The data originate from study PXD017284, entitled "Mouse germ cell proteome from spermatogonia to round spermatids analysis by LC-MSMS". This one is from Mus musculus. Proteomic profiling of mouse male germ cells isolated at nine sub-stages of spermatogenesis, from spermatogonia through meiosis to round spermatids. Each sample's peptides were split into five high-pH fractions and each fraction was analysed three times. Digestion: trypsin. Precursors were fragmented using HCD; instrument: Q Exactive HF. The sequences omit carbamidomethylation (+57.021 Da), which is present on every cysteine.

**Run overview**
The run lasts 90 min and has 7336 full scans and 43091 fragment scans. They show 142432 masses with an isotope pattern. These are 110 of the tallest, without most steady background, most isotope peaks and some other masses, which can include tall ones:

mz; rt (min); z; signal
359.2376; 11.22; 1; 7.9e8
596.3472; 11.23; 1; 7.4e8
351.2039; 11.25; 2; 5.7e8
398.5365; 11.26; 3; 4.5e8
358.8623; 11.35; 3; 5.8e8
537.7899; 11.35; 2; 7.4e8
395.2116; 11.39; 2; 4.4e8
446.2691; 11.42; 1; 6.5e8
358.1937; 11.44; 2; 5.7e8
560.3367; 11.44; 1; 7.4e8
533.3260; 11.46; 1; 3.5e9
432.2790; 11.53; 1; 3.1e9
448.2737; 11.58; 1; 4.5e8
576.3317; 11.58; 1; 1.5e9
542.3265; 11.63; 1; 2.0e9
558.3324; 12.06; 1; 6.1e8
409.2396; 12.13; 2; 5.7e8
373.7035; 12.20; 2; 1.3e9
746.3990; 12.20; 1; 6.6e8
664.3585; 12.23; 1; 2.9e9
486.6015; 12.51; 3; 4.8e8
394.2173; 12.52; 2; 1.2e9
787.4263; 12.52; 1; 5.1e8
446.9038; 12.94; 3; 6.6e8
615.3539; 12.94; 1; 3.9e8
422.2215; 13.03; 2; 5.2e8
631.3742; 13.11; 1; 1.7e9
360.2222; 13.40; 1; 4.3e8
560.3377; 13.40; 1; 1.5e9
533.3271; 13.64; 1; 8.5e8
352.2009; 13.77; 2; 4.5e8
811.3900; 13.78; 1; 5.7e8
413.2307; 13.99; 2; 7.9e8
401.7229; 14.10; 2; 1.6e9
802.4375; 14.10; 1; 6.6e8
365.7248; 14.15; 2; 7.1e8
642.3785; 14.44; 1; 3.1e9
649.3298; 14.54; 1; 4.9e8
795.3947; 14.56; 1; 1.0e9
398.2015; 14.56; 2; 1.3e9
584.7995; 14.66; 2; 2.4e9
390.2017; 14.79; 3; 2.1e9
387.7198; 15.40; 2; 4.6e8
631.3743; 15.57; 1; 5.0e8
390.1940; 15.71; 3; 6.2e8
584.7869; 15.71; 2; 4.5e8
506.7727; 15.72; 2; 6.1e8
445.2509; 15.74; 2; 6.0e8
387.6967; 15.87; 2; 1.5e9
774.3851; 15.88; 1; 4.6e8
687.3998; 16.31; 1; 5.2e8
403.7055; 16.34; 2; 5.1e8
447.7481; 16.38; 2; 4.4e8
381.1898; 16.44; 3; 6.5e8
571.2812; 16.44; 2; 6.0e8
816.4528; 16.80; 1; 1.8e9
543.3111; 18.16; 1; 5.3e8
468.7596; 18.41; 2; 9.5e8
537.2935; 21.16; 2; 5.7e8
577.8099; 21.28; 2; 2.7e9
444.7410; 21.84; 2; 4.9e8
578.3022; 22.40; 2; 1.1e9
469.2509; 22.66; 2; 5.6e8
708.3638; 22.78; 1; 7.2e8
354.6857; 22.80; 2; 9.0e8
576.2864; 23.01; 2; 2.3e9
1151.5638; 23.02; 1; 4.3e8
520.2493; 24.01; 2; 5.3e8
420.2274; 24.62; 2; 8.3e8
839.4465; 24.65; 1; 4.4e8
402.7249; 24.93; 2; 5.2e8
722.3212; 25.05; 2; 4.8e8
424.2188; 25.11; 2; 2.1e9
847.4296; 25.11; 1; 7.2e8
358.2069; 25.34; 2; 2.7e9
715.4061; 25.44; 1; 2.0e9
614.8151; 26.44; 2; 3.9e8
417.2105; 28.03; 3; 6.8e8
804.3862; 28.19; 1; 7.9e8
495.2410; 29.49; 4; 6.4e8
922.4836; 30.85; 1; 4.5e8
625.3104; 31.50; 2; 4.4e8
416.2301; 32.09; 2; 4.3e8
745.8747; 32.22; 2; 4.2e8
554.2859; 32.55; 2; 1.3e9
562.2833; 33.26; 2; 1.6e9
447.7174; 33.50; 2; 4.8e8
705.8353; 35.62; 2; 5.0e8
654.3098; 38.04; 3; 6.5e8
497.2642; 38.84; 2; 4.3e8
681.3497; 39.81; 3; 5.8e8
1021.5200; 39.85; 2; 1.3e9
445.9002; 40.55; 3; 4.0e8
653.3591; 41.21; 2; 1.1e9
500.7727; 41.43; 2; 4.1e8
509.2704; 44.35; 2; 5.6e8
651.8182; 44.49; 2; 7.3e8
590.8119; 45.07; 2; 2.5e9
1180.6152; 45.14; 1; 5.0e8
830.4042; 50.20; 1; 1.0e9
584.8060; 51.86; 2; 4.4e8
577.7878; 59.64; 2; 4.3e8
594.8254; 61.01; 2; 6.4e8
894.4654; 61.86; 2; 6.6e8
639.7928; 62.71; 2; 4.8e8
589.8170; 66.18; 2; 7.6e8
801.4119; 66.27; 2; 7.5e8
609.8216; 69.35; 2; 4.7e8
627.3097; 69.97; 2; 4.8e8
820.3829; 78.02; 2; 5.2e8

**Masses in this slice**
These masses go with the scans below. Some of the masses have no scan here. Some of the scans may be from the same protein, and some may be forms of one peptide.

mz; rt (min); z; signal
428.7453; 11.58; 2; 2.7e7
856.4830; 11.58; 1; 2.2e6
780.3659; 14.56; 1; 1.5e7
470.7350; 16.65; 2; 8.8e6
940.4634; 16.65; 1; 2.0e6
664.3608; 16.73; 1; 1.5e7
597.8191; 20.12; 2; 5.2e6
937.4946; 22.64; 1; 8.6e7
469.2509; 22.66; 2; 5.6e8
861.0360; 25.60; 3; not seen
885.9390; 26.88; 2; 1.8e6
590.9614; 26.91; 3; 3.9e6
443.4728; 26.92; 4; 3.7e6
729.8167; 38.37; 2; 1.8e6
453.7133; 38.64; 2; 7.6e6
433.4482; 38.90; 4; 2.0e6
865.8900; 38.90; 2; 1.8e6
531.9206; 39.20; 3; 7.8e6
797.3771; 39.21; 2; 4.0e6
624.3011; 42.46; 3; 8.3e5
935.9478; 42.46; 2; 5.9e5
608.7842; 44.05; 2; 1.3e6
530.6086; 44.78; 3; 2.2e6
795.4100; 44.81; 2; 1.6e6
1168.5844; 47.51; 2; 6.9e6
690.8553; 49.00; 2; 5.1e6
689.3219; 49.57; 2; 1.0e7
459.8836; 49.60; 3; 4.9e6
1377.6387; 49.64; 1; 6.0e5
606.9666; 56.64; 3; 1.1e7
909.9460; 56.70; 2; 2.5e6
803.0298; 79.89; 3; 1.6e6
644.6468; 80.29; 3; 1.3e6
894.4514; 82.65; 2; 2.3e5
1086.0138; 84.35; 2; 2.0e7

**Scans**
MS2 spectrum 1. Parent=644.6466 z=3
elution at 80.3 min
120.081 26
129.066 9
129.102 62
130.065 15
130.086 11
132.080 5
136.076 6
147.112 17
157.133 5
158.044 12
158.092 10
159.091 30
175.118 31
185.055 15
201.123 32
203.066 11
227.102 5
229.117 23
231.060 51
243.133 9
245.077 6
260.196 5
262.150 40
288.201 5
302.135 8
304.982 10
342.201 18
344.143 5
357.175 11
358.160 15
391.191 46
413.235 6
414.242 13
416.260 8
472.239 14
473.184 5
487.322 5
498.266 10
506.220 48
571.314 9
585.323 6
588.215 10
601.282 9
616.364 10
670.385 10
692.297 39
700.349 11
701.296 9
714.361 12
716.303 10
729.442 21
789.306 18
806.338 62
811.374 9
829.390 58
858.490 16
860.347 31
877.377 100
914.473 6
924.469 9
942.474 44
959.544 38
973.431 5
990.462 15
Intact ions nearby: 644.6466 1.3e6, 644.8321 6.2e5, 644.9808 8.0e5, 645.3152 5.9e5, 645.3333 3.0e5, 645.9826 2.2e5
Peak identities:
* 175.118 = y1+ +R
* 262.150 = y2+ +S
* 391.191 = y3+ +E
* 506.220 = y4+ +D
* 692.297 = y5+ +W
* 806.338 = y6+ +N
* 877.377 = y7+ +A
* 990.462 = y8+ +I
* 472.239 = b4+
* 585.323 = b5+ +L
* 714.361 = b6+ +E
* 829.390 = b7+ +D
* 942.474 = b8+ +L
* 158.092 = y1-NH3+
* 789.306 = y6-NH3+
* 860.347 = y7-NH3+
* 973.431 = y8-NH3+
* 811.374 = b7-H2O+
* 924.469 = b8-H2O+
* 914.473 = a8+
* 201.123 = internal DL-CO
* 203.066 = internal DD-CO
* 229.117 = internal DL
* 231.060 = internal DD
* 243.133 = internal LE
* 245.077 = internal ED
* 342.201 = internal DLI
* 344.143 = internal DDL
* 358.160 = internal DLE
* 413.235 = internal DLIA
* 473.184 = internal DDLE
* 159.091 = imm(W)
Best match: IKDDLEDLIANWDESR
Certainty: secure, 98%
Next best: none in contention
Protein: Protein ECT2 (Ect2, Q07139)

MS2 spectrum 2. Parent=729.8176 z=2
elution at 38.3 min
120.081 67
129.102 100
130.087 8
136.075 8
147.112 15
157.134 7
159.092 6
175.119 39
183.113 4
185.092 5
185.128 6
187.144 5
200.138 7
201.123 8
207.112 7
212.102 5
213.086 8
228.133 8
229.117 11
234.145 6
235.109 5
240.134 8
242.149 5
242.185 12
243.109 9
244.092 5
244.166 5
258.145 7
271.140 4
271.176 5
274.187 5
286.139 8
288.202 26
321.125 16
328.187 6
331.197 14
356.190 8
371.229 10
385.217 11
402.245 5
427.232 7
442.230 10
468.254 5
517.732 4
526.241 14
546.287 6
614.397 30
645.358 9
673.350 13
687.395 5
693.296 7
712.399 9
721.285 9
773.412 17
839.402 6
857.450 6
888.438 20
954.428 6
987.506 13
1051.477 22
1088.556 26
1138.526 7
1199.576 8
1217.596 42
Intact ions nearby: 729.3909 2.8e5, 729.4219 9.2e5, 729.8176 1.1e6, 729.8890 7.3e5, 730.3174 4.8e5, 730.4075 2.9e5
Peak identities:
* 147.112 = y1+ +K
* 234.145 = y2+ +S
* 331.197 = y3+ +P
* 468.254 = y4+ +H
* 839.402 = y7+ +QEN
* 954.428 = y8+ +D
* 1051.477 = y9+ +P
* 526.241 = y9++
* 1138.526 = y10+ +S
* 321.125 = b2+ +[Acetyl]-MF
* 129.102 = y1-H2O+
* 130.087 = y1-NH3+
* 517.732 = y9-NH3++
* 721.285 = internal PDQENH
* 120.081 = imm(F)
Best match: [Acetyl]-MFSPDQENHPSK
Certainty: secure, 99%
Next best: none in contention
Protein: E3 ubiquitin-protein ligase pellino homolog 1 (Peli1, Q8C669)
Probably mixed in: IKETVDQVEELR (2+), giving y1+ 175.119, b2+ 242.185, y2+ 288.202, b3+ 371.229, y4+ 546.287, y5+ 645.358, y6+ 773.412, y7+ 888.438, y8+ 987.506, y9+ 1088.556, y10+ 1217.596

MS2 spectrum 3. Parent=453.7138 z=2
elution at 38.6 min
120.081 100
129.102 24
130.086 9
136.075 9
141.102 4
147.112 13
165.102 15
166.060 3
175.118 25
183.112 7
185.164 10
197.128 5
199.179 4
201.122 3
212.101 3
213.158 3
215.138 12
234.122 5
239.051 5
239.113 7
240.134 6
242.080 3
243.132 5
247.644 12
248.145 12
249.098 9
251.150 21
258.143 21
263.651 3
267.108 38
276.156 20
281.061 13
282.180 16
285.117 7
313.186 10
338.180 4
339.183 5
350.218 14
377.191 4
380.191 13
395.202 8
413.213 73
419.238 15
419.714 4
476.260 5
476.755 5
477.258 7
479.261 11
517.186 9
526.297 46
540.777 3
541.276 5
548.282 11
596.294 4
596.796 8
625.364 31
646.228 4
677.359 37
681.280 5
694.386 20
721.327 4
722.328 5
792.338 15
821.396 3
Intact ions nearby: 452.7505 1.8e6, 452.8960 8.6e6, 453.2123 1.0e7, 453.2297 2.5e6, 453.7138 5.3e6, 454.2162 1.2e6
Peak identities:
* 175.118 = y1+ +R
* 548.282 = y6+
Best match: QETGASASR
Certainty: favoured, 80%
Next best: none in contention
Protein: Rho GTPase-activating protein 31 (Arhgap31, A6X8Z5), if the peptide is right

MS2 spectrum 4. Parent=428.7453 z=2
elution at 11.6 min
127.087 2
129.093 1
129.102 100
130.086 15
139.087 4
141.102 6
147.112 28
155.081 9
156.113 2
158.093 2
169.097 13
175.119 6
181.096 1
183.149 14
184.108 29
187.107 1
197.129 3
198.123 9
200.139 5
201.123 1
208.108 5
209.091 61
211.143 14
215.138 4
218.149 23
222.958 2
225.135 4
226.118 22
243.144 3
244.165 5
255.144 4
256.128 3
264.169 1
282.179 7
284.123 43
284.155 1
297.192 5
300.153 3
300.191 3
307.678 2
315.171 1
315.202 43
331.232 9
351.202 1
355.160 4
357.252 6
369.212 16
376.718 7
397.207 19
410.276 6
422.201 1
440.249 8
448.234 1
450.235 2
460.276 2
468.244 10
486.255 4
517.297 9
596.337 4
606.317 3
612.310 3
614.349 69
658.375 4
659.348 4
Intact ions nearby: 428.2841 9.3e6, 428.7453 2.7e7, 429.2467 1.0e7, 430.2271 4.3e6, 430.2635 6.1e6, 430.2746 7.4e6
Peak identities:
* 147.112 = y1+ +K
* 218.149 = y2+ +A
* 331.232 = y3+ +I
* 460.276 = y4+ +E
* 517.297 = y5+ +G
* 614.349 = y6+ +P
* 307.678 = y6++
* 243.144 = b2+ +NK
* 129.102 = y1-H2O+
* 130.086 = y1-NH3+
* 200.139 = y2-H2O+
* 201.123 = y2-NH3+
* 596.337 = y6-H2O+
* 225.135 = b2-H2O+
* 226.118 = b2-NH3+
* 284.123 = internal PGE
* 300.153 = internal GEI
* 397.207 = internal PGEI
* 468.244 = internal PGEIA
Best match: NKPGEIAK
Certainty: secure, 99%
Next best: none in contention
Protein: Serine/threonine-protein kinase VRK1 (Vrk1, Q80X41)

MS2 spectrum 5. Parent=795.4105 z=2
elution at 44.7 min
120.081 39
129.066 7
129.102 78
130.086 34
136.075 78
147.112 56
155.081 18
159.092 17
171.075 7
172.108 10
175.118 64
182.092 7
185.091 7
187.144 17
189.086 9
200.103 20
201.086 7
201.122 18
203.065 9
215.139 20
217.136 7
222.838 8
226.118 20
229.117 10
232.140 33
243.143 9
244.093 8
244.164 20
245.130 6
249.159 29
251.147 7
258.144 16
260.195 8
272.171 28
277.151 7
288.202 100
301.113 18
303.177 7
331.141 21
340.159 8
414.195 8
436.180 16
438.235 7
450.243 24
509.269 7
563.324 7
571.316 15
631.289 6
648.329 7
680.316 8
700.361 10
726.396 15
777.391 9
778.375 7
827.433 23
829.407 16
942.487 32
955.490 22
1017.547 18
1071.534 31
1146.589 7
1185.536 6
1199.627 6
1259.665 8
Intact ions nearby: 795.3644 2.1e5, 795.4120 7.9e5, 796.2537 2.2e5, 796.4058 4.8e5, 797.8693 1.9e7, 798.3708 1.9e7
Peak identities:
* 175.118 = y1+ +R
* 288.202 = y2+ +I
* 571.316 = y5+ +APD
* 700.361 = y6+ +E
* 829.407 = y7+ +E
* 942.487 = y8+ +L
* 1071.534 = y9+ +E
* 1199.627 = y10+ +K
* 277.151 = b2+ +YL
* 648.329 = b5+ +NKE
* 249.159 = a2+
* 136.075 = imm(Y)
Best match: YLNKELEEAPDIR
Certainty: secure, 99%
Next best: none in contention
Protein: RNA polymerase II subunit A C-terminal domain phosphatase (Ctdp1, Q7TSG2)

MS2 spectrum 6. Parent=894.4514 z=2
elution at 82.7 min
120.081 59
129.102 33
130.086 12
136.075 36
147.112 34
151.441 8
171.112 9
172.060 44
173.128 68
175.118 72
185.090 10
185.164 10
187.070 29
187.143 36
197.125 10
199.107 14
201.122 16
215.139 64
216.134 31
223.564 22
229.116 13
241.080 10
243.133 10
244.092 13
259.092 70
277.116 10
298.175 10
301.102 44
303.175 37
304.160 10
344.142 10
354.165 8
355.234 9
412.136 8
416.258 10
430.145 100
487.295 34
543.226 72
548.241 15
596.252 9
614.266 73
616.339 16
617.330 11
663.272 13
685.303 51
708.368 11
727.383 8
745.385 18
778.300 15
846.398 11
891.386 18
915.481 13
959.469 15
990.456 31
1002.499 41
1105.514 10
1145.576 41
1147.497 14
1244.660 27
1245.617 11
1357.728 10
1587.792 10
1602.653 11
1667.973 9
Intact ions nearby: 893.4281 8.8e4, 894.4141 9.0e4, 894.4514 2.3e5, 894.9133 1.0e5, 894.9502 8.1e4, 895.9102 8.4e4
Peak identities:
* 175.118 = y1+ +R
* 304.160 = y2+ +E
* 548.241 = y4+ +ED
* 846.398 = y7+ +LNA
* 959.469 = y8+ +L
* 1145.576 = y10+ +SV
* 1244.660 = y11+ +V
* 1357.728 = y12+ +I
* 1587.792 = y14+ +N[Deamidated]D
* 201.122 = b2+ +TV
* 173.128 = a2+
Best match: TVN[Deamidated]DIVSVLLNAEDER
Certainty: probable, 85%
Next best: none in contention
Protein: Baculoviral IAP repeat-containing protein 2 (Birc2, Q62210)

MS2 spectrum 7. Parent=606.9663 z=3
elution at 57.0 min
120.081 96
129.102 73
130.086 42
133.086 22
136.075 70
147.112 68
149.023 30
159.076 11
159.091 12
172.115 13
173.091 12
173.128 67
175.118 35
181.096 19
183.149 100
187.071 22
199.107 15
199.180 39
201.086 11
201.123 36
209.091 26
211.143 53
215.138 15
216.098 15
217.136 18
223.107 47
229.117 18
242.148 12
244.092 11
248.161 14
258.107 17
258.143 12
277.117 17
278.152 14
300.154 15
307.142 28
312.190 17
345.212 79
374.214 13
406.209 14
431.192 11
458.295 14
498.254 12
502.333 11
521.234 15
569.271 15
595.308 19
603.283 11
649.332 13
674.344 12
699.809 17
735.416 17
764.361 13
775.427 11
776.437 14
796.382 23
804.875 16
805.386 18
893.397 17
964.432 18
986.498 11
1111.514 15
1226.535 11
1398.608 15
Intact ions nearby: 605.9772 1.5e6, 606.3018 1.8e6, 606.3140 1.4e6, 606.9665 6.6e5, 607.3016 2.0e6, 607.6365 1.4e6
Peak identities:
* 147.112 = y1+ +K
* 307.142 = y2+ +C
* 406.209 = y3+ +V
* 521.234 = y4+ +D
* 649.332 = y5+ +K
* 764.361 = y6+ +D
* 893.397 = y7+ +E
* 964.432 = y8+ +A
* 1111.514 = y9+ +F
* 1226.535 = y10+ +D
* 1398.608 = y12+ +TA
* 699.809 = y12++
* 804.875 = y14++ +PL
* 569.271 = y15+++ +P
* 211.143 = b2+ +LP
* 129.102 = y1-H2O+
* 130.086 = y1-NH3+
* 183.149 = a2+
* 312.190 = internal PLT
* 498.254 = internal PLTAD
* 595.308 = internal PPLTAD
* 120.081 = imm(F)
Best match: LPPLTADFAEDKDVCK
Certainty: secure, 99%
Next best: none in contention
Protein: Albumin (ALB, P02769, Bos taurus), a common contaminant

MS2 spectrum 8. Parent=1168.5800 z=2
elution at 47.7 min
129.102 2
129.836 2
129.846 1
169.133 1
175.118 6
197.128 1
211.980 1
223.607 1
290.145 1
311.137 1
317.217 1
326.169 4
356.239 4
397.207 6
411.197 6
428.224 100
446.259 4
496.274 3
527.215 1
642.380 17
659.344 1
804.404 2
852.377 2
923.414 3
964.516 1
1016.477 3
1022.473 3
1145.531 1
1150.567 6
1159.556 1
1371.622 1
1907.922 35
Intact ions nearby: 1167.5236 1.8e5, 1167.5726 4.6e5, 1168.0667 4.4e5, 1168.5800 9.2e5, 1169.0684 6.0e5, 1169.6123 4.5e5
Peak identities:
* 175.118 = y1+ +R
* 659.344 = y6+
* 1016.477 = y9+ +PME
* 1145.531 = y10+ +E
* 1371.622 = y12+ +PE
* 1907.922 = y17+
* 428.224 = b4+
* 964.516 = b9+
* 411.197 = b4-NH3+
* 1159.556 = parent-NH3++
Best match: RVGDPPQTLPEEPMEVQGAER at M+1
Certainty: probable, 90%
Next best: none in contention
Protein: Large proline-rich protein BAG6 (Bag6, Q9Z1R2)

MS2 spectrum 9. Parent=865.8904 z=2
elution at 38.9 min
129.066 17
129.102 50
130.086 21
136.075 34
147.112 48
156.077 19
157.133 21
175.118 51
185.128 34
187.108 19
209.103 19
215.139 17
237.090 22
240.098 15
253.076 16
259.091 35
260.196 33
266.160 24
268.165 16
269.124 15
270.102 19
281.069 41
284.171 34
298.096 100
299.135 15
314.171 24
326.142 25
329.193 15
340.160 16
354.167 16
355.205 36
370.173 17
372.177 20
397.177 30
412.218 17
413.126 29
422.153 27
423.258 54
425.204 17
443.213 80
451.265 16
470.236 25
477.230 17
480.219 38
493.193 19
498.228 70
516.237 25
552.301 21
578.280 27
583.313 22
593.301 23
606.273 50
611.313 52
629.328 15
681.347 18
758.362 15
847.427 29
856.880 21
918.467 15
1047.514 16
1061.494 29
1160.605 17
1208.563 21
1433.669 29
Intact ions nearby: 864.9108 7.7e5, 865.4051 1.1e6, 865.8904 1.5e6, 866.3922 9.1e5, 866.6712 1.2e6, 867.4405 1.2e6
Peak identities:
* 147.112 = y1+ +K
* 284.171 = y2+ +H
* 355.205 = y3+ +A
* 470.236 = y4+ +D
* 583.313 = y5+ +I
* 918.467 = y8+ +FTS
* 1047.514 = y9+ +E
* 1160.605 = y10+ +L
* 1433.669 = y13+ +DGT
* 298.096 = b2+ +CH
* 413.126 = b3+ +D
* 129.102 = y1-H2O+
* 130.086 = y1-NH3+
* 266.160 = y2-H2O+
* 270.102 = a2+
* 856.880 = parent-H2O++
Best match: CHDGTLEFTSIDAHK
Certainty: secure, 99%
Next best: none in contention
Protein: Serine/threonine-protein kinase VRK1 (Vrk1, Q80X41)

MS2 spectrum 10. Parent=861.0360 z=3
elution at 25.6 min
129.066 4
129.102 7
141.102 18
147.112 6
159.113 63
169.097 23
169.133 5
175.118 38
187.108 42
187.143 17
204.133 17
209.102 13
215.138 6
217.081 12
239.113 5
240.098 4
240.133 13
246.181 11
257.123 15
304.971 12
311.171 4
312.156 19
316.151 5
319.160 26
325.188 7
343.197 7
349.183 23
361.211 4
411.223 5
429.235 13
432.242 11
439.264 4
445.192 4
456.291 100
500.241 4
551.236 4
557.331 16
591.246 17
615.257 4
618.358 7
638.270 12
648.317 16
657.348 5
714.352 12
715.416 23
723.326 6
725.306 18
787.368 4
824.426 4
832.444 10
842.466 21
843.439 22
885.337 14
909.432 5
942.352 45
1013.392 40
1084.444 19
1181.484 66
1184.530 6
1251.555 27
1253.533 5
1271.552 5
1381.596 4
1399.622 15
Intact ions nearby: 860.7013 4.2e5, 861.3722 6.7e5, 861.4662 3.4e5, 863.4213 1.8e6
Peak identities:
* 175.118 = y1+ +R
* 349.183 = y3+ +SS
* 551.236 = y5+ +SD
* 638.270 = y6+ +S
* 725.306 = y7+ +S
* 885.337 = y8+ +C
* 942.352 = y9+ +G
* 1013.392 = y10+ +A
* 1084.444 = y11+ +A
* 1181.484 = y12+ +P
* 591.246 = y12++
* 187.108 = b2+ +SV
* 316.151 = b3+ +E
* 909.432 = b9+
* 1184.530 = b12+ +GSM
* 1271.552 = b13+ +S
* 1399.622 = b14+ +Q
* 169.097 = b2-H2O+
* 1253.533 = b13-H2O+
* 1381.596 = b14-H2O+
* 159.113 = a2+
* 129.066 = internal GA
* 217.081 = internal ES
* 240.133 = internal PAA
* 257.123 = internal QGA
Best match: SVESQGAIHGSMSQPAAGCSSSDSSR at M+1
Certainty: secure, 99%
Next best: none in contention
Protein: Serine/threonine-protein kinase VRK1 (Vrk1, Q80X41)

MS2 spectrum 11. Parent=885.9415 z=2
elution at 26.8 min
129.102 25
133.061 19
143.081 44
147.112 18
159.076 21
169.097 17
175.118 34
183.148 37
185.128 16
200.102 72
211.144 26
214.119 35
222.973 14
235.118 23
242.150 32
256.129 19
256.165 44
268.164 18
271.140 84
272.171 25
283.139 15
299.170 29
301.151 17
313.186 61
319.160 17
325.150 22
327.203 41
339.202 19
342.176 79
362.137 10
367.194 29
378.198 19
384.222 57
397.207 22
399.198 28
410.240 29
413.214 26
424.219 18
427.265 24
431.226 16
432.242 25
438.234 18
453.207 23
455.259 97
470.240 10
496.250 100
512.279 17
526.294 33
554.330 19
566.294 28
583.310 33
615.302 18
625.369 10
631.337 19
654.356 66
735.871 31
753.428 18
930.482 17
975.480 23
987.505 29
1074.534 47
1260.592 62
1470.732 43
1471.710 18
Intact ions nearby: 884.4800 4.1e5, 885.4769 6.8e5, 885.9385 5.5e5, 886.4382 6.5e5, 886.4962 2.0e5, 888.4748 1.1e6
Peak identities:
* 147.112 = y1+ +K
* 399.198 = y3+ +HD
* 496.250 = y4+ +P
* 930.482 = y8+
* 987.505 = y9+ +G
* 1074.534 = y10+ +S
* 1260.592 = y12+ +GE
* 1470.732 = y14+ +PL
* 735.871 = y14++
* 143.081 = b2+ +AA
* 214.119 = b3+ +A
* 301.151 = b4+ +S
* 129.102 = y1-H2O+
* 615.302 = y5-H2O+
* 283.139 = b4-H2O+
* 256.129 = internal ASP
* 268.164 = internal PLG
* 397.207 = internal PLGE
Best match: AAASPLGESGPSIHPHDK
Certainty: secure, 99%
Next best: none in contention
Protein: RNA polymerase II subunit A C-terminal domain phosphatase (Ctdp1, Q7TSG2)

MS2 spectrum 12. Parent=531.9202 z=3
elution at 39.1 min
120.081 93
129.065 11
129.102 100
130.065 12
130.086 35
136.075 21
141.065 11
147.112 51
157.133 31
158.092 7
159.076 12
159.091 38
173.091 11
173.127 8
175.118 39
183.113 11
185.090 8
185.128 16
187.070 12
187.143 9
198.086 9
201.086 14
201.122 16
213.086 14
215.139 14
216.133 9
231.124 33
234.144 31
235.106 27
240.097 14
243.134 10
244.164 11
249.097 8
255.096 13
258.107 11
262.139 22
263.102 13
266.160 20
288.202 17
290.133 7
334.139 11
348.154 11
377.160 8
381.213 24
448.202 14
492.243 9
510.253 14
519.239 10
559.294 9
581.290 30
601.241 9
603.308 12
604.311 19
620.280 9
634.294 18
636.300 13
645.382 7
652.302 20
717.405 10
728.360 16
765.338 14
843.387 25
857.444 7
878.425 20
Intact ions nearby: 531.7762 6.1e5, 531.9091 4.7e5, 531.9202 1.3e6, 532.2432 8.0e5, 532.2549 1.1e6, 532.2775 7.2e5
Peak identities:
* 147.112 = y1+ +K
* 234.144 = y2+ +S
* 381.213 = y3+ +F
* 510.253 = y4+ +E
* 581.290 = y5+ +A
* 728.360 = y6+ +F
* 843.387 = y7+ +N[Deamidated]
* 266.160 = b2+ +KH
* 652.302 = b6+
* 129.102 = y1-H2O+
* 130.086 = y1-NH3+
* 216.133 = y2-H2O+
* 492.243 = y4-H2O+
* 634.294 = b6-H2O+
* 334.139 = internal N[Deamidated]FA
* 348.154 = internal FAE
* 601.241 = internal PDSSVN[Deamidated]
* 120.081 = imm(F)
Best match: KHPDSSVN[Deamidated]FAEFSK
Certainty: secure, 99%
Next best: none in contention
Protein: High mobility group protein B2 (Hmgb2, P30681)

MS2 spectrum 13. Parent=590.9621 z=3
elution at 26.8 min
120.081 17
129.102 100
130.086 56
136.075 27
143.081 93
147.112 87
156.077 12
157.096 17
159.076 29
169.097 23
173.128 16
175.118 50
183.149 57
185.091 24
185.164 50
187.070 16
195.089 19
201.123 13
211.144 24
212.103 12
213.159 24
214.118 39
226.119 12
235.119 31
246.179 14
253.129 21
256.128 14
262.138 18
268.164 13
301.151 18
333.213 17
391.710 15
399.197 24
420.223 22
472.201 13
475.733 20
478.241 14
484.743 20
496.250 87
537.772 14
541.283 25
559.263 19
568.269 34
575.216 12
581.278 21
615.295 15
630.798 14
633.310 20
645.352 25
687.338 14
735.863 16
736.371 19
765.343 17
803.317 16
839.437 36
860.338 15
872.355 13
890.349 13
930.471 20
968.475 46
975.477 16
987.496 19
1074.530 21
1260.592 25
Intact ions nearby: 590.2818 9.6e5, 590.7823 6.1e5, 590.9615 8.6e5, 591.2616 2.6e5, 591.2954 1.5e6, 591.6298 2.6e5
The same neutral mass as scan 11, in a different charge state and at about the same time. Shared peaks include that scan's y1+, y3+, y4+, y8+, y9+, y10+, y12+ and y14++.
Peak identities:
* 147.112 = y1+ +K
* 262.138 = y2+ +D
* 399.197 = y3+ +H
* 496.250 = y4+ +P
* 633.310 = y5+ +H
* 930.471 = y8+ +PSI
* 987.496 = y9+ +G
* 1074.530 = y10+ +S
* 537.772 = y10++
* 1260.592 = y12+ +GE
* 630.798 = y12++
* 687.338 = y13++ +L
* 735.863 = y14++ +P
* 143.081 = b2+ +AA
* 214.118 = b3+ +A
* 301.151 = b4+ +S
* 129.102 = y1-H2O+
* 130.086 = y1-NH3+
* 478.241 = y4-H2O+
* 615.295 = y5-H2O+
* 256.128 = internal ASP
* 268.164 = internal PLG
* 736.371 = y14++ M+1
Best match: AAASPLGESGPSIHPHDK
Certainty: secure, 99%
Next best: none in contention
Protein: RNA polymerase II subunit A C-terminal domain phosphatase (Ctdp1, Q7TSG2)

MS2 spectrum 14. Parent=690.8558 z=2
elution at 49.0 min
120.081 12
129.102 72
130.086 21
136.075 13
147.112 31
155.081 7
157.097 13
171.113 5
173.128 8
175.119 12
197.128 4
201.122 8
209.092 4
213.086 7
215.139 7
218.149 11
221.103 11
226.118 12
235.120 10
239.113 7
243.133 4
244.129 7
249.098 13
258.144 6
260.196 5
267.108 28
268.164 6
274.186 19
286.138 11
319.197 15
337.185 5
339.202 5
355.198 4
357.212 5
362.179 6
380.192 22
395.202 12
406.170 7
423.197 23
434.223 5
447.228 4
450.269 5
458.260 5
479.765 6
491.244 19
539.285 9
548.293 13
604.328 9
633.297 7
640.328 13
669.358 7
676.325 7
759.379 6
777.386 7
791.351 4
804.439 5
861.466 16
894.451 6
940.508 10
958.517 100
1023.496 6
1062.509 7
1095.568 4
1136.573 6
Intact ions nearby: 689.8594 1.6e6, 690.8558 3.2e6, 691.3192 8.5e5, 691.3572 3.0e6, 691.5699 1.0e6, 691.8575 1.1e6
Peak identities:
* 147.112 = y1+ +K
* 218.149 = y2+ +A
* 319.197 = y3+ +T
* 434.223 = y4+ +D
* 491.244 = y5+ +G
* 604.328 = y6+ +I
* 804.439 = y8+ +LS
* 861.466 = y9+ +G
* 958.517 = y10+ +P
* 479.765 = y10++
* 1095.568 = y11+ +H
* 548.293 = y11++
* 157.097 = b1+ +[Carbamyl]-I
* 286.138 = b2+ +E
* 423.197 = b3+ +H
* 777.386 = b7+
* 1062.509 = b10+ +IGD
* 130.086 = y1-NH3+
* 201.122 = y2-NH3+
* 940.508 = y10-H2O+
* 539.285 = y11-H2O++
* 759.379 = b7-H2O+
* 380.192 = b7-H2O++
* 129.102 = a1+
* 258.144 = a2+
* 395.202 = a3+
* 155.081 = internal PG
* 171.113 = internal GL
* 235.120 = internal HP
* 239.113 = internal EH-CO
* 249.098 = internal EH-H2O
* 267.108 = internal EH
* 268.164 = internal PGL
* 355.198 = internal PGLS
Best match: [Carbamyl]-IEHPGLSIGDTAK
Certainty: probable, 90%
Next best: none in contention
Protein: High mobility group protein B2 (Hmgb2, P30681)

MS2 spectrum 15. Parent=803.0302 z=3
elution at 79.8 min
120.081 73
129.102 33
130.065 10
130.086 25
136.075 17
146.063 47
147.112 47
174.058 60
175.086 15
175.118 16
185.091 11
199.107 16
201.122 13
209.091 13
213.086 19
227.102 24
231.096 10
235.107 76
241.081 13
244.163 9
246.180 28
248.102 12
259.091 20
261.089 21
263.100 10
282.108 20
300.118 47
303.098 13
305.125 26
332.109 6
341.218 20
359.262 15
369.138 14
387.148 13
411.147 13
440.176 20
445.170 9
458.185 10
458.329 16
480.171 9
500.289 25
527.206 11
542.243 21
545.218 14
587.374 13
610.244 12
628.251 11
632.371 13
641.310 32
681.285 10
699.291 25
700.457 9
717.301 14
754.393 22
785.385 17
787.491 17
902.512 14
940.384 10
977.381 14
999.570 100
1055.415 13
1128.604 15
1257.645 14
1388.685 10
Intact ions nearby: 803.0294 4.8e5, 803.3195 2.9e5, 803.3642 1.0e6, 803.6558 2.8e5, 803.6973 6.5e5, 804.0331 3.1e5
Peak identities:
* 147.112 = y1+ +K
* 246.180 = y2+ +V
* 359.262 = y3+ +L
* 458.329 = y4+ +V
* 587.374 = y5+ +E
* 700.457 = y6+ +L
* 787.491 = y7+ +S
* 902.512 = y8+ +D
* 999.570 = y9+ +P
* 500.289 = y9++
* 1128.604 = y10+ +E
* 1257.645 = y11+ +E
* 1388.685 = y12+ +M
* 174.058 = b1+ +[Acetyl]-M
* 303.098 = b2+ +E
* 129.102 = y1-H2O+
* 130.086 = y1-NH3+
* 146.063 = a1+
* 282.108 = internal PSD-H2O
* 300.118 = internal PSD
* 387.148 = internal PSDS
* 458.185 = internal PSDSA
* 542.243 = internal PDSLE
* 545.218 = internal PSDSAS
* 641.310 = internal PDSLEV
Best match: [Acetyl]-MEPSDSASTAMEEPDSLEVLVK
Certainty: secure, 99%
Next best: none in contention
Protein: Large proline-rich protein BAG6 (Bag6, Q9Z1R2)

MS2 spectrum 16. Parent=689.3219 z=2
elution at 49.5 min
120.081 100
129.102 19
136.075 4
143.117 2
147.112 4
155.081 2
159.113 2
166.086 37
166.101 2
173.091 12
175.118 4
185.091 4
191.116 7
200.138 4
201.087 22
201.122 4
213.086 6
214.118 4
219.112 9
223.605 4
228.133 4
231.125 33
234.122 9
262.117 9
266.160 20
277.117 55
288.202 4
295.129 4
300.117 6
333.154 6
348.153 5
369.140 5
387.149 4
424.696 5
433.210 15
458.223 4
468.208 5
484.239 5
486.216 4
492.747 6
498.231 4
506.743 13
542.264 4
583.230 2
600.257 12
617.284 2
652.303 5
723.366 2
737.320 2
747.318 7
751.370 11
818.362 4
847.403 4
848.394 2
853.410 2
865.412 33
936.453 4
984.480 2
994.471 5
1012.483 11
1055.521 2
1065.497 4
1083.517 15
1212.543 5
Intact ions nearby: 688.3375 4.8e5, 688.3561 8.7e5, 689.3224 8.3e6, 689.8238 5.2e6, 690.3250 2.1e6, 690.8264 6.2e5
Peak identities:
* 166.086 = y1+ +F
* 295.129 = y2+ +E
* 266.160 = b2+ +KH
* 652.303 = b6+
* 751.370 = b7+ +V
* 865.412 = b8+ +N
* 433.210 = b8++
* 1012.483 = b9+ +F
* 506.743 = b9++
* 1083.517 = b10+ +A
* 542.264 = b10++
* 277.117 = y2-H2O+
* 348.153 = y3-H2O+
* 847.403 = b8-H2O+
* 848.394 = b8-NH3+
* 424.696 = b8-NH3++
* 994.471 = b9-H2O+
* 498.231 = b9-NH3++
* 1065.497 = b10-H2O+
* 984.480 = a9+
* 1055.521 = a10+
* 173.091 = internal AE-CO
* 185.091 = internal PD-CO
* 191.116 = internal FA-CO
* 201.087 = internal AE
* 213.086 = internal PD
* 214.118 = internal VN
* 219.112 = internal FA
* 234.122 = internal NF-CO
* 262.117 = internal NF
* 300.117 = internal PDS
* 333.154 = internal NFA
* 387.149 = internal PDSS
* 486.216 = internal PDSSV
* 600.257 = internal PDSSVN
* 120.081 = imm(F)
Best match: KHPDSSVNFAEF
Certainty: secure, 99%
Next best: none in contention
Protein: High mobility group protein B2 (Hmgb2, P30681)

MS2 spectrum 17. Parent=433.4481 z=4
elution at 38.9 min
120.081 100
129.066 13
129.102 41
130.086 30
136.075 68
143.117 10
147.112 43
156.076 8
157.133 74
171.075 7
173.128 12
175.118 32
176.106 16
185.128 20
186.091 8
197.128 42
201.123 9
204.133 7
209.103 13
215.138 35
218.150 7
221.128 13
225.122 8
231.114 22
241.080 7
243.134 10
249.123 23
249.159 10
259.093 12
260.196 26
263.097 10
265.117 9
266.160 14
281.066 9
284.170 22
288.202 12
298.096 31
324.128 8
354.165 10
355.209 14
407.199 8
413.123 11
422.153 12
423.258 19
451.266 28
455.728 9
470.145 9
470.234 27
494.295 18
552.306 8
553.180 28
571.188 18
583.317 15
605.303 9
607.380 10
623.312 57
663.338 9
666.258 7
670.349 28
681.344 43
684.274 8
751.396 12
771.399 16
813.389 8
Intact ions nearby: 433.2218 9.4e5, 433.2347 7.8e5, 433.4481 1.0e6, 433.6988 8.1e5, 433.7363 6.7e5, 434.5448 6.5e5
The same neutral mass as scan 9, in a different charge state and at about the same time. Recurring here: that scan's b2+, b3+, y1+, y2+, y3+, y4+ and y5+.
Peak identities:
* 147.112 = y1+ +K
* 284.170 = y2+ +H
* 355.209 = y3+ +A
* 470.234 = y4+ +D
* 583.317 = y5+ +I
* 670.349 = y6+ +S
* 771.399 = y7+ +T
* 298.096 = b2+ +CH
* 413.123 = b3+ +D
* 470.145 = b4+ +G
* 571.188 = b5+ +T
* 684.274 = b6+ +L
* 129.102 = y1-H2O+
* 130.086 = y1-NH3+
* 266.160 = y2-H2O+
* 553.180 = b5-H2O+
* 666.258 = b6-H2O+
* 324.128 = internal DAH
* 120.081 = imm(F)
Best match: CHDGTLEFTSIDAHK
Certainty: secure, 99%
Next best: none in contention
Protein: Serine/threonine-protein kinase VRK1 (Vrk1, Q80X41)

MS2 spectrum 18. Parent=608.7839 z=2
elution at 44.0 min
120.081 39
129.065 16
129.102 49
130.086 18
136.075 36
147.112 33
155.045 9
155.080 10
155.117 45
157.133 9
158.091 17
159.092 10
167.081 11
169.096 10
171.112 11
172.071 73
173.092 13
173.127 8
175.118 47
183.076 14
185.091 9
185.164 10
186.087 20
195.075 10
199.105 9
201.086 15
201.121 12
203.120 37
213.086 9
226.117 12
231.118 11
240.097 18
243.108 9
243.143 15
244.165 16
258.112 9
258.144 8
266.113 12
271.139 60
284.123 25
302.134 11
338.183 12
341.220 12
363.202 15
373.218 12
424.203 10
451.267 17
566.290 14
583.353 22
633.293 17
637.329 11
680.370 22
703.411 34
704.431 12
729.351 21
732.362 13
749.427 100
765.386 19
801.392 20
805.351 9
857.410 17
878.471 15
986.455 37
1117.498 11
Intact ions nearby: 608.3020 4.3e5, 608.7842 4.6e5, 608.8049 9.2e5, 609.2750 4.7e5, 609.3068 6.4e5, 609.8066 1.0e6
Peak identities:
* 175.118 = y1+ +R
* 338.183 = y2+ +Y
* 451.267 = y3+ +I
* 566.290 = y4+ +D
* 729.351 = y5+ +Y
* 857.410 = y6+ +Q
* 986.455 = y7+ +E
* 1117.498 = y8+ +M
* 231.118 = b2+ +VM
* 158.091 = y1-NH3+
* 203.120 = a2+
* 136.075 = imm(Y)
Best match: VMEQYDIYR
Certainty: secure, 99%
Next best: none in contention
Protein: Kinetochore protein Nuf2 (Nuf2, Q99P69)

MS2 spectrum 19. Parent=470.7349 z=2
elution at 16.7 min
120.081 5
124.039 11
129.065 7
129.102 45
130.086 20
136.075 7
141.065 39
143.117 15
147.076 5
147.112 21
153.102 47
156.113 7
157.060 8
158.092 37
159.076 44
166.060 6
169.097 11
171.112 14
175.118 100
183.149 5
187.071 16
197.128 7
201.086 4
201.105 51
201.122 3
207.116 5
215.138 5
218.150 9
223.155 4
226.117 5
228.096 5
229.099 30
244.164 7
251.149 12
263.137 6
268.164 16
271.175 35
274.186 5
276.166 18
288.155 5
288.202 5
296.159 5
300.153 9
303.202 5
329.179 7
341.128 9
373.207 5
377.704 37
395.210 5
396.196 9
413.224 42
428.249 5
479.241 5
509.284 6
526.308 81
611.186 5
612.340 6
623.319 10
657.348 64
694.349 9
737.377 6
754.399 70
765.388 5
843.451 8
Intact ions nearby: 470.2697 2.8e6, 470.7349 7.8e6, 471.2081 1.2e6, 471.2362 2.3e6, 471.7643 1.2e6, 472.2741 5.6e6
Peak identities:
* 175.118 = y1+ +R
* 276.166 = y2+ +T
* 413.224 = y3+ +H
* 526.308 = y4+ +L
* 657.348 = y5+ +M
* 329.179 = y5++
* 754.399 = y6+ +P
* 377.704 = y6++
* 187.071 = b2+ +GE
* 158.092 = y1-NH3+
* 395.210 = y3-H2O+
* 396.196 = y3-NH3+
* 509.284 = y4-NH3+
* 737.377 = y6-NH3+
* 159.076 = a2+
* 201.105 = internal PM-CO
* 223.155 = internal LH-CO
* 229.099 = internal PM
* 251.149 = internal LH
* 479.241 = internal PMLH
Best match: GEPMLHTR
Certainty: secure, 99%
Next best: none in contention
Protein: RNA polymerase II subunit A C-terminal domain phosphatase (Ctdp1, Q7TSG2)

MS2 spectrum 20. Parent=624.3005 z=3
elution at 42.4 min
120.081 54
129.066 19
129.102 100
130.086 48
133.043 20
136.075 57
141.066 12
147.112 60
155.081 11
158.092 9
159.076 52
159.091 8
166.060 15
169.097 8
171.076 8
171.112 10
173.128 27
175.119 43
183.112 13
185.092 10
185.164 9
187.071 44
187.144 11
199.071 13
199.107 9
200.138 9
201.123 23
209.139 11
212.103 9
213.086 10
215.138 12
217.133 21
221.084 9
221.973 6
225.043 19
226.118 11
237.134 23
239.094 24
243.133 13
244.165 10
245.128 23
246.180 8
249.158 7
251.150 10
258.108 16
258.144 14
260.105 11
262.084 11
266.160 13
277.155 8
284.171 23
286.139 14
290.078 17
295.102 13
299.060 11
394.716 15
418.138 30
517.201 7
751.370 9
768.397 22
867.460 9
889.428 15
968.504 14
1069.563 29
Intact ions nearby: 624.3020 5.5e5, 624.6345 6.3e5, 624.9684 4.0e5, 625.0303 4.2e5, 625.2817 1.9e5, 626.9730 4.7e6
Peak identities:
* 147.112 = y1+ +K
* 284.171 = y2+ +H
* 768.397 = y6+
* 867.460 = y7+ +V
* 968.504 = y8+ +T
* 1069.563 = y9+ +T
* 187.071 = b2+ +DA
* 286.139 = b3+ +V
* 129.102 = y1-H2O+
* 130.086 = y1-NH3+
* 266.160 = y2-H2O+
* 751.370 = y6-NH3+
* 159.076 = a2+
* 258.144 = a3+
* 418.138 = internal CEQ
* 133.043 = imm(C(cam))
Best match: DAVCEQVTTVNQEIHK
Certainty: secure, 99%
Next best: none in contention
Protein: Kinetochore protein Nuf2 (Nuf2, Q99P69)

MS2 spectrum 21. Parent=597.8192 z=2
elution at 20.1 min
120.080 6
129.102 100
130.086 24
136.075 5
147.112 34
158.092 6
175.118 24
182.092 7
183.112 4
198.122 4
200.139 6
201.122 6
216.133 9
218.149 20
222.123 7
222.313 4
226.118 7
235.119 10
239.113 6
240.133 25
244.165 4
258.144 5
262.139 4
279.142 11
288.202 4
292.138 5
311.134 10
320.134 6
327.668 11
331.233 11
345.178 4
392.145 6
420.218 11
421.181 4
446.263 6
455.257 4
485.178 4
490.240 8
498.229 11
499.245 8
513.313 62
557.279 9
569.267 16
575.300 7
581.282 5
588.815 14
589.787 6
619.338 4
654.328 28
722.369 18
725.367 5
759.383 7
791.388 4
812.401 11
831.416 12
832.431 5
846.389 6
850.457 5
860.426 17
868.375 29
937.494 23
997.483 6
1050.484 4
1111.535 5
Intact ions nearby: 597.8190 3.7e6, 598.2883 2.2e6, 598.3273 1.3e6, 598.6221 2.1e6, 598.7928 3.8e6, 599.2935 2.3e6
Peak identities:
* 147.112 = y1+ +K
* 218.149 = y2+ +A
* 331.233 = y3+ +L
* 446.263 = y4+ +D
* 575.300 = y5+ +E
* 722.369 = y6+ +F
* 850.457 = y7+ +K
* 937.494 = y8+ +S
* 258.144 = b2+ +EK
* 345.178 = b3+ +S
* 129.102 = y1-H2O+
* 130.086 = y1-NH3+
* 200.139 = y2-H2O+
* 201.122 = y2-NH3+
* 240.133 = b2-H2O+
* 455.257 = b4-H2O+
* 846.389 = b7-H2O+
* 588.815 = parent-H2O++
* 392.145 = internal FED
* 120.080 = imm(F)
Best match: EKSKFEDLAK
Certainty: secure, 99%
Next best: none in contention
Protein: High mobility group protein B2 (Hmgb2, P30681)
Probably mixed in: QAHTMDPQLR (2+), giving y1+ 175.118, y2+ 288.202, y4+ 513.313, y6+ 759.383, y7+ 860.426, y8+ 997.483

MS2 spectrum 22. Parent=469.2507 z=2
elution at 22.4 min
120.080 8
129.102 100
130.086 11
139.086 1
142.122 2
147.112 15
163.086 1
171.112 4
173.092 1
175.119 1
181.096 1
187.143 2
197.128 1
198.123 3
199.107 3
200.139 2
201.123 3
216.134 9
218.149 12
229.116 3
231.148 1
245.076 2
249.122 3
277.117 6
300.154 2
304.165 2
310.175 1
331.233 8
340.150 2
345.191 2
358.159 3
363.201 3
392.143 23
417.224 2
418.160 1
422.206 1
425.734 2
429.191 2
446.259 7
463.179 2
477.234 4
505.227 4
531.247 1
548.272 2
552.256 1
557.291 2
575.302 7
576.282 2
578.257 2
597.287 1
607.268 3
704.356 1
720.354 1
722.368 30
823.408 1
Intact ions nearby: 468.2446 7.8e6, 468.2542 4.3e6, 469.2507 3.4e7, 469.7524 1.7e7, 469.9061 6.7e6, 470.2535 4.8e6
Against scan 21, the neutral mass is about 257.14 Da lighter. The peaks in common include scan 21's y1+, y2+, y3+, y4+, y5+ and y6+.
Peak identities:
* 147.112 = y1+ +K
* 218.149 = y2+ +A
* 331.233 = y3+ +L
* 446.259 = y4+ +D
* 575.302 = y5+ +E
* 722.368 = y6+ +F
* 425.734 = y7++ +K
* 216.134 = b2+ +SK
* 363.201 = b3+ +F
* 607.268 = b5+ +ED
* 720.354 = b6+ +L
* 129.102 = y1-H2O+
* 130.086 = y1-NH3+
* 200.139 = y2-H2O+
* 201.123 = y2-NH3+
* 557.291 = y5-H2O+
* 704.356 = y6-H2O+
* 417.224 = y7-NH3++
* 198.123 = b2-H2O+
* 199.107 = b2-NH3+
* 345.191 = b3-H2O+
* 229.116 = internal DL
* 245.076 = internal ED
* 249.122 = internal FE-CO
* 277.117 = internal FE
* 300.154 = internal DLA
* 340.150 = internal EDL-H2O
* 358.159 = internal EDL
* 392.143 = internal FED
* 505.227 = internal FEDL
* 120.080 = imm(F)
Best match: SKFEDLAK
Certainty: secure, 99%
Next best: none in contention
Protein: High mobility group protein B2 (Hmgb2, P30681)

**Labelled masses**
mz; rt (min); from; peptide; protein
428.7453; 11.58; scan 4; NKPGEIAK; Vrk1
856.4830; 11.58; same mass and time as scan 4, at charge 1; NKPGEIAK; Vrk1
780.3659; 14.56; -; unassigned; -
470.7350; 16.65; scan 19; GEPMLHTR; Ctdp1
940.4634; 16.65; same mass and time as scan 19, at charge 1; GEPMLHTR; Ctdp1
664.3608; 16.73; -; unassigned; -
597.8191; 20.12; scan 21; EKSKFEDLAK; Hmgb2
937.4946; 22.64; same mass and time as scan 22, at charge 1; SKFEDLAK; Hmgb2
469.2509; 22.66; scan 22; SKFEDLAK; Hmgb2
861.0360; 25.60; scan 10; SVESQGAIHGSMSQPAAGCSSSDSSR at M+1; Vrk1
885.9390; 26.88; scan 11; AAASPLGESGPSIHPHDK; Ctdp1
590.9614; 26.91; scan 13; AAASPLGESGPSIHPHDK; Ctdp1
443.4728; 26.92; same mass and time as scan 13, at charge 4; AAASPLGESGPSIHPHDK; Ctdp1
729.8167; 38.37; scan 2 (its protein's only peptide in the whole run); [Acetyl]-MFSPDQENHPSK; Peli1 (rests on one peptide)
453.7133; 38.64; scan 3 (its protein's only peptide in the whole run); QETGASASR (uncertain); Arhgap31, if the peptide is right (rests on one peptide)
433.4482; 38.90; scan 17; CHDGTLEFTSIDAHK; Vrk1
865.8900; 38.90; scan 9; CHDGTLEFTSIDAHK; Vrk1
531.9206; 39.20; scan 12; KHPDSSVN[Deamidated]FAEFSK; Hmgb2
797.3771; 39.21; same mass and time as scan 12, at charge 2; KHPDSSVN[Deamidated]FAEFSK; Hmgb2
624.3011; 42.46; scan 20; DAVCEQVTTVNQEIHK; Nuf2
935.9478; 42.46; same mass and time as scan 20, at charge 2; DAVCEQVTTVNQEIHK; Nuf2
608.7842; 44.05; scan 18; VMEQYDIYR; Nuf2
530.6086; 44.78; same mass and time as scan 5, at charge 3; YLNKELEEAPDIR; Ctdp1
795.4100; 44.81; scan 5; YLNKELEEAPDIR; Ctdp1
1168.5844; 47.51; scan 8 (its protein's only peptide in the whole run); RVGDPPQTLPEEPMEVQGAER at M+1; Bag6 (rests on one peptide)
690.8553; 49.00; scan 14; [Carbamyl]-IEHPGLSIGDTAK; Hmgb2
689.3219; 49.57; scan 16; KHPDSSVNFAEF; Hmgb2
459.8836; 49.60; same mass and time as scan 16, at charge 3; KHPDSSVNFAEF; Hmgb2
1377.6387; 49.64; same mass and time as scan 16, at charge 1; KHPDSSVNFAEF; Hmgb2
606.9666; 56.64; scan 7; LPPLTADFAEDKDVCK; ALB of Bos taurus, a contaminant
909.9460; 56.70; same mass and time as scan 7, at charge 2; LPPLTADFAEDKDVCK; ALB of Bos taurus, a contaminant
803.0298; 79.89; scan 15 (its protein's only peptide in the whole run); [Acetyl]-MEPSDSASTAMEEPDSLEVLVK; Bag6 (rests on one peptide)
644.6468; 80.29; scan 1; IKDDLEDLIANWDESR; Ect2
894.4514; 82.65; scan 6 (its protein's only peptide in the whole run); TVN[Deamidated]DIVSVLLNAEDER; Birc2 (rests on one peptide)
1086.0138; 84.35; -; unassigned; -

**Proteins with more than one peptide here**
- Scans 4, 9, 10 and 17: 3 peptides of Serine/threonine-protein kinase VRK1 (Vrk1, Q80X41). These scans cover residues 220-234, 294-301 and 388-413 of its 440 residues.
- Scans 5, 11, 13 and 19: 3 peptides of RNA polymerase II subunit A C-terminal domain phosphatase (Ctdp1, Q7TSG2). These scans cover residues 217-224, 499-516 and 601-613 of its 960 residues.
- Scans 8 and 15: 2 peptides of Large proline-rich protein BAG6 (Bag6, Q9Z1R2). These scans cover residues 1-22 and 964-984 of its 1154 residues.
- Scans 12, 14, 16, 21 and 22: 5 peptides of High mobility group protein B2 (Hmgb2, P30681). These scans cover residues 30-43, 56-65 and 115-127 of its 210 residues.
- Scans 18 and 20: 2 peptides of Kinetochore protein Nuf2 (Nuf2, Q99P69). These scans cover residues 272-280 and 385-400 of its 463 residues.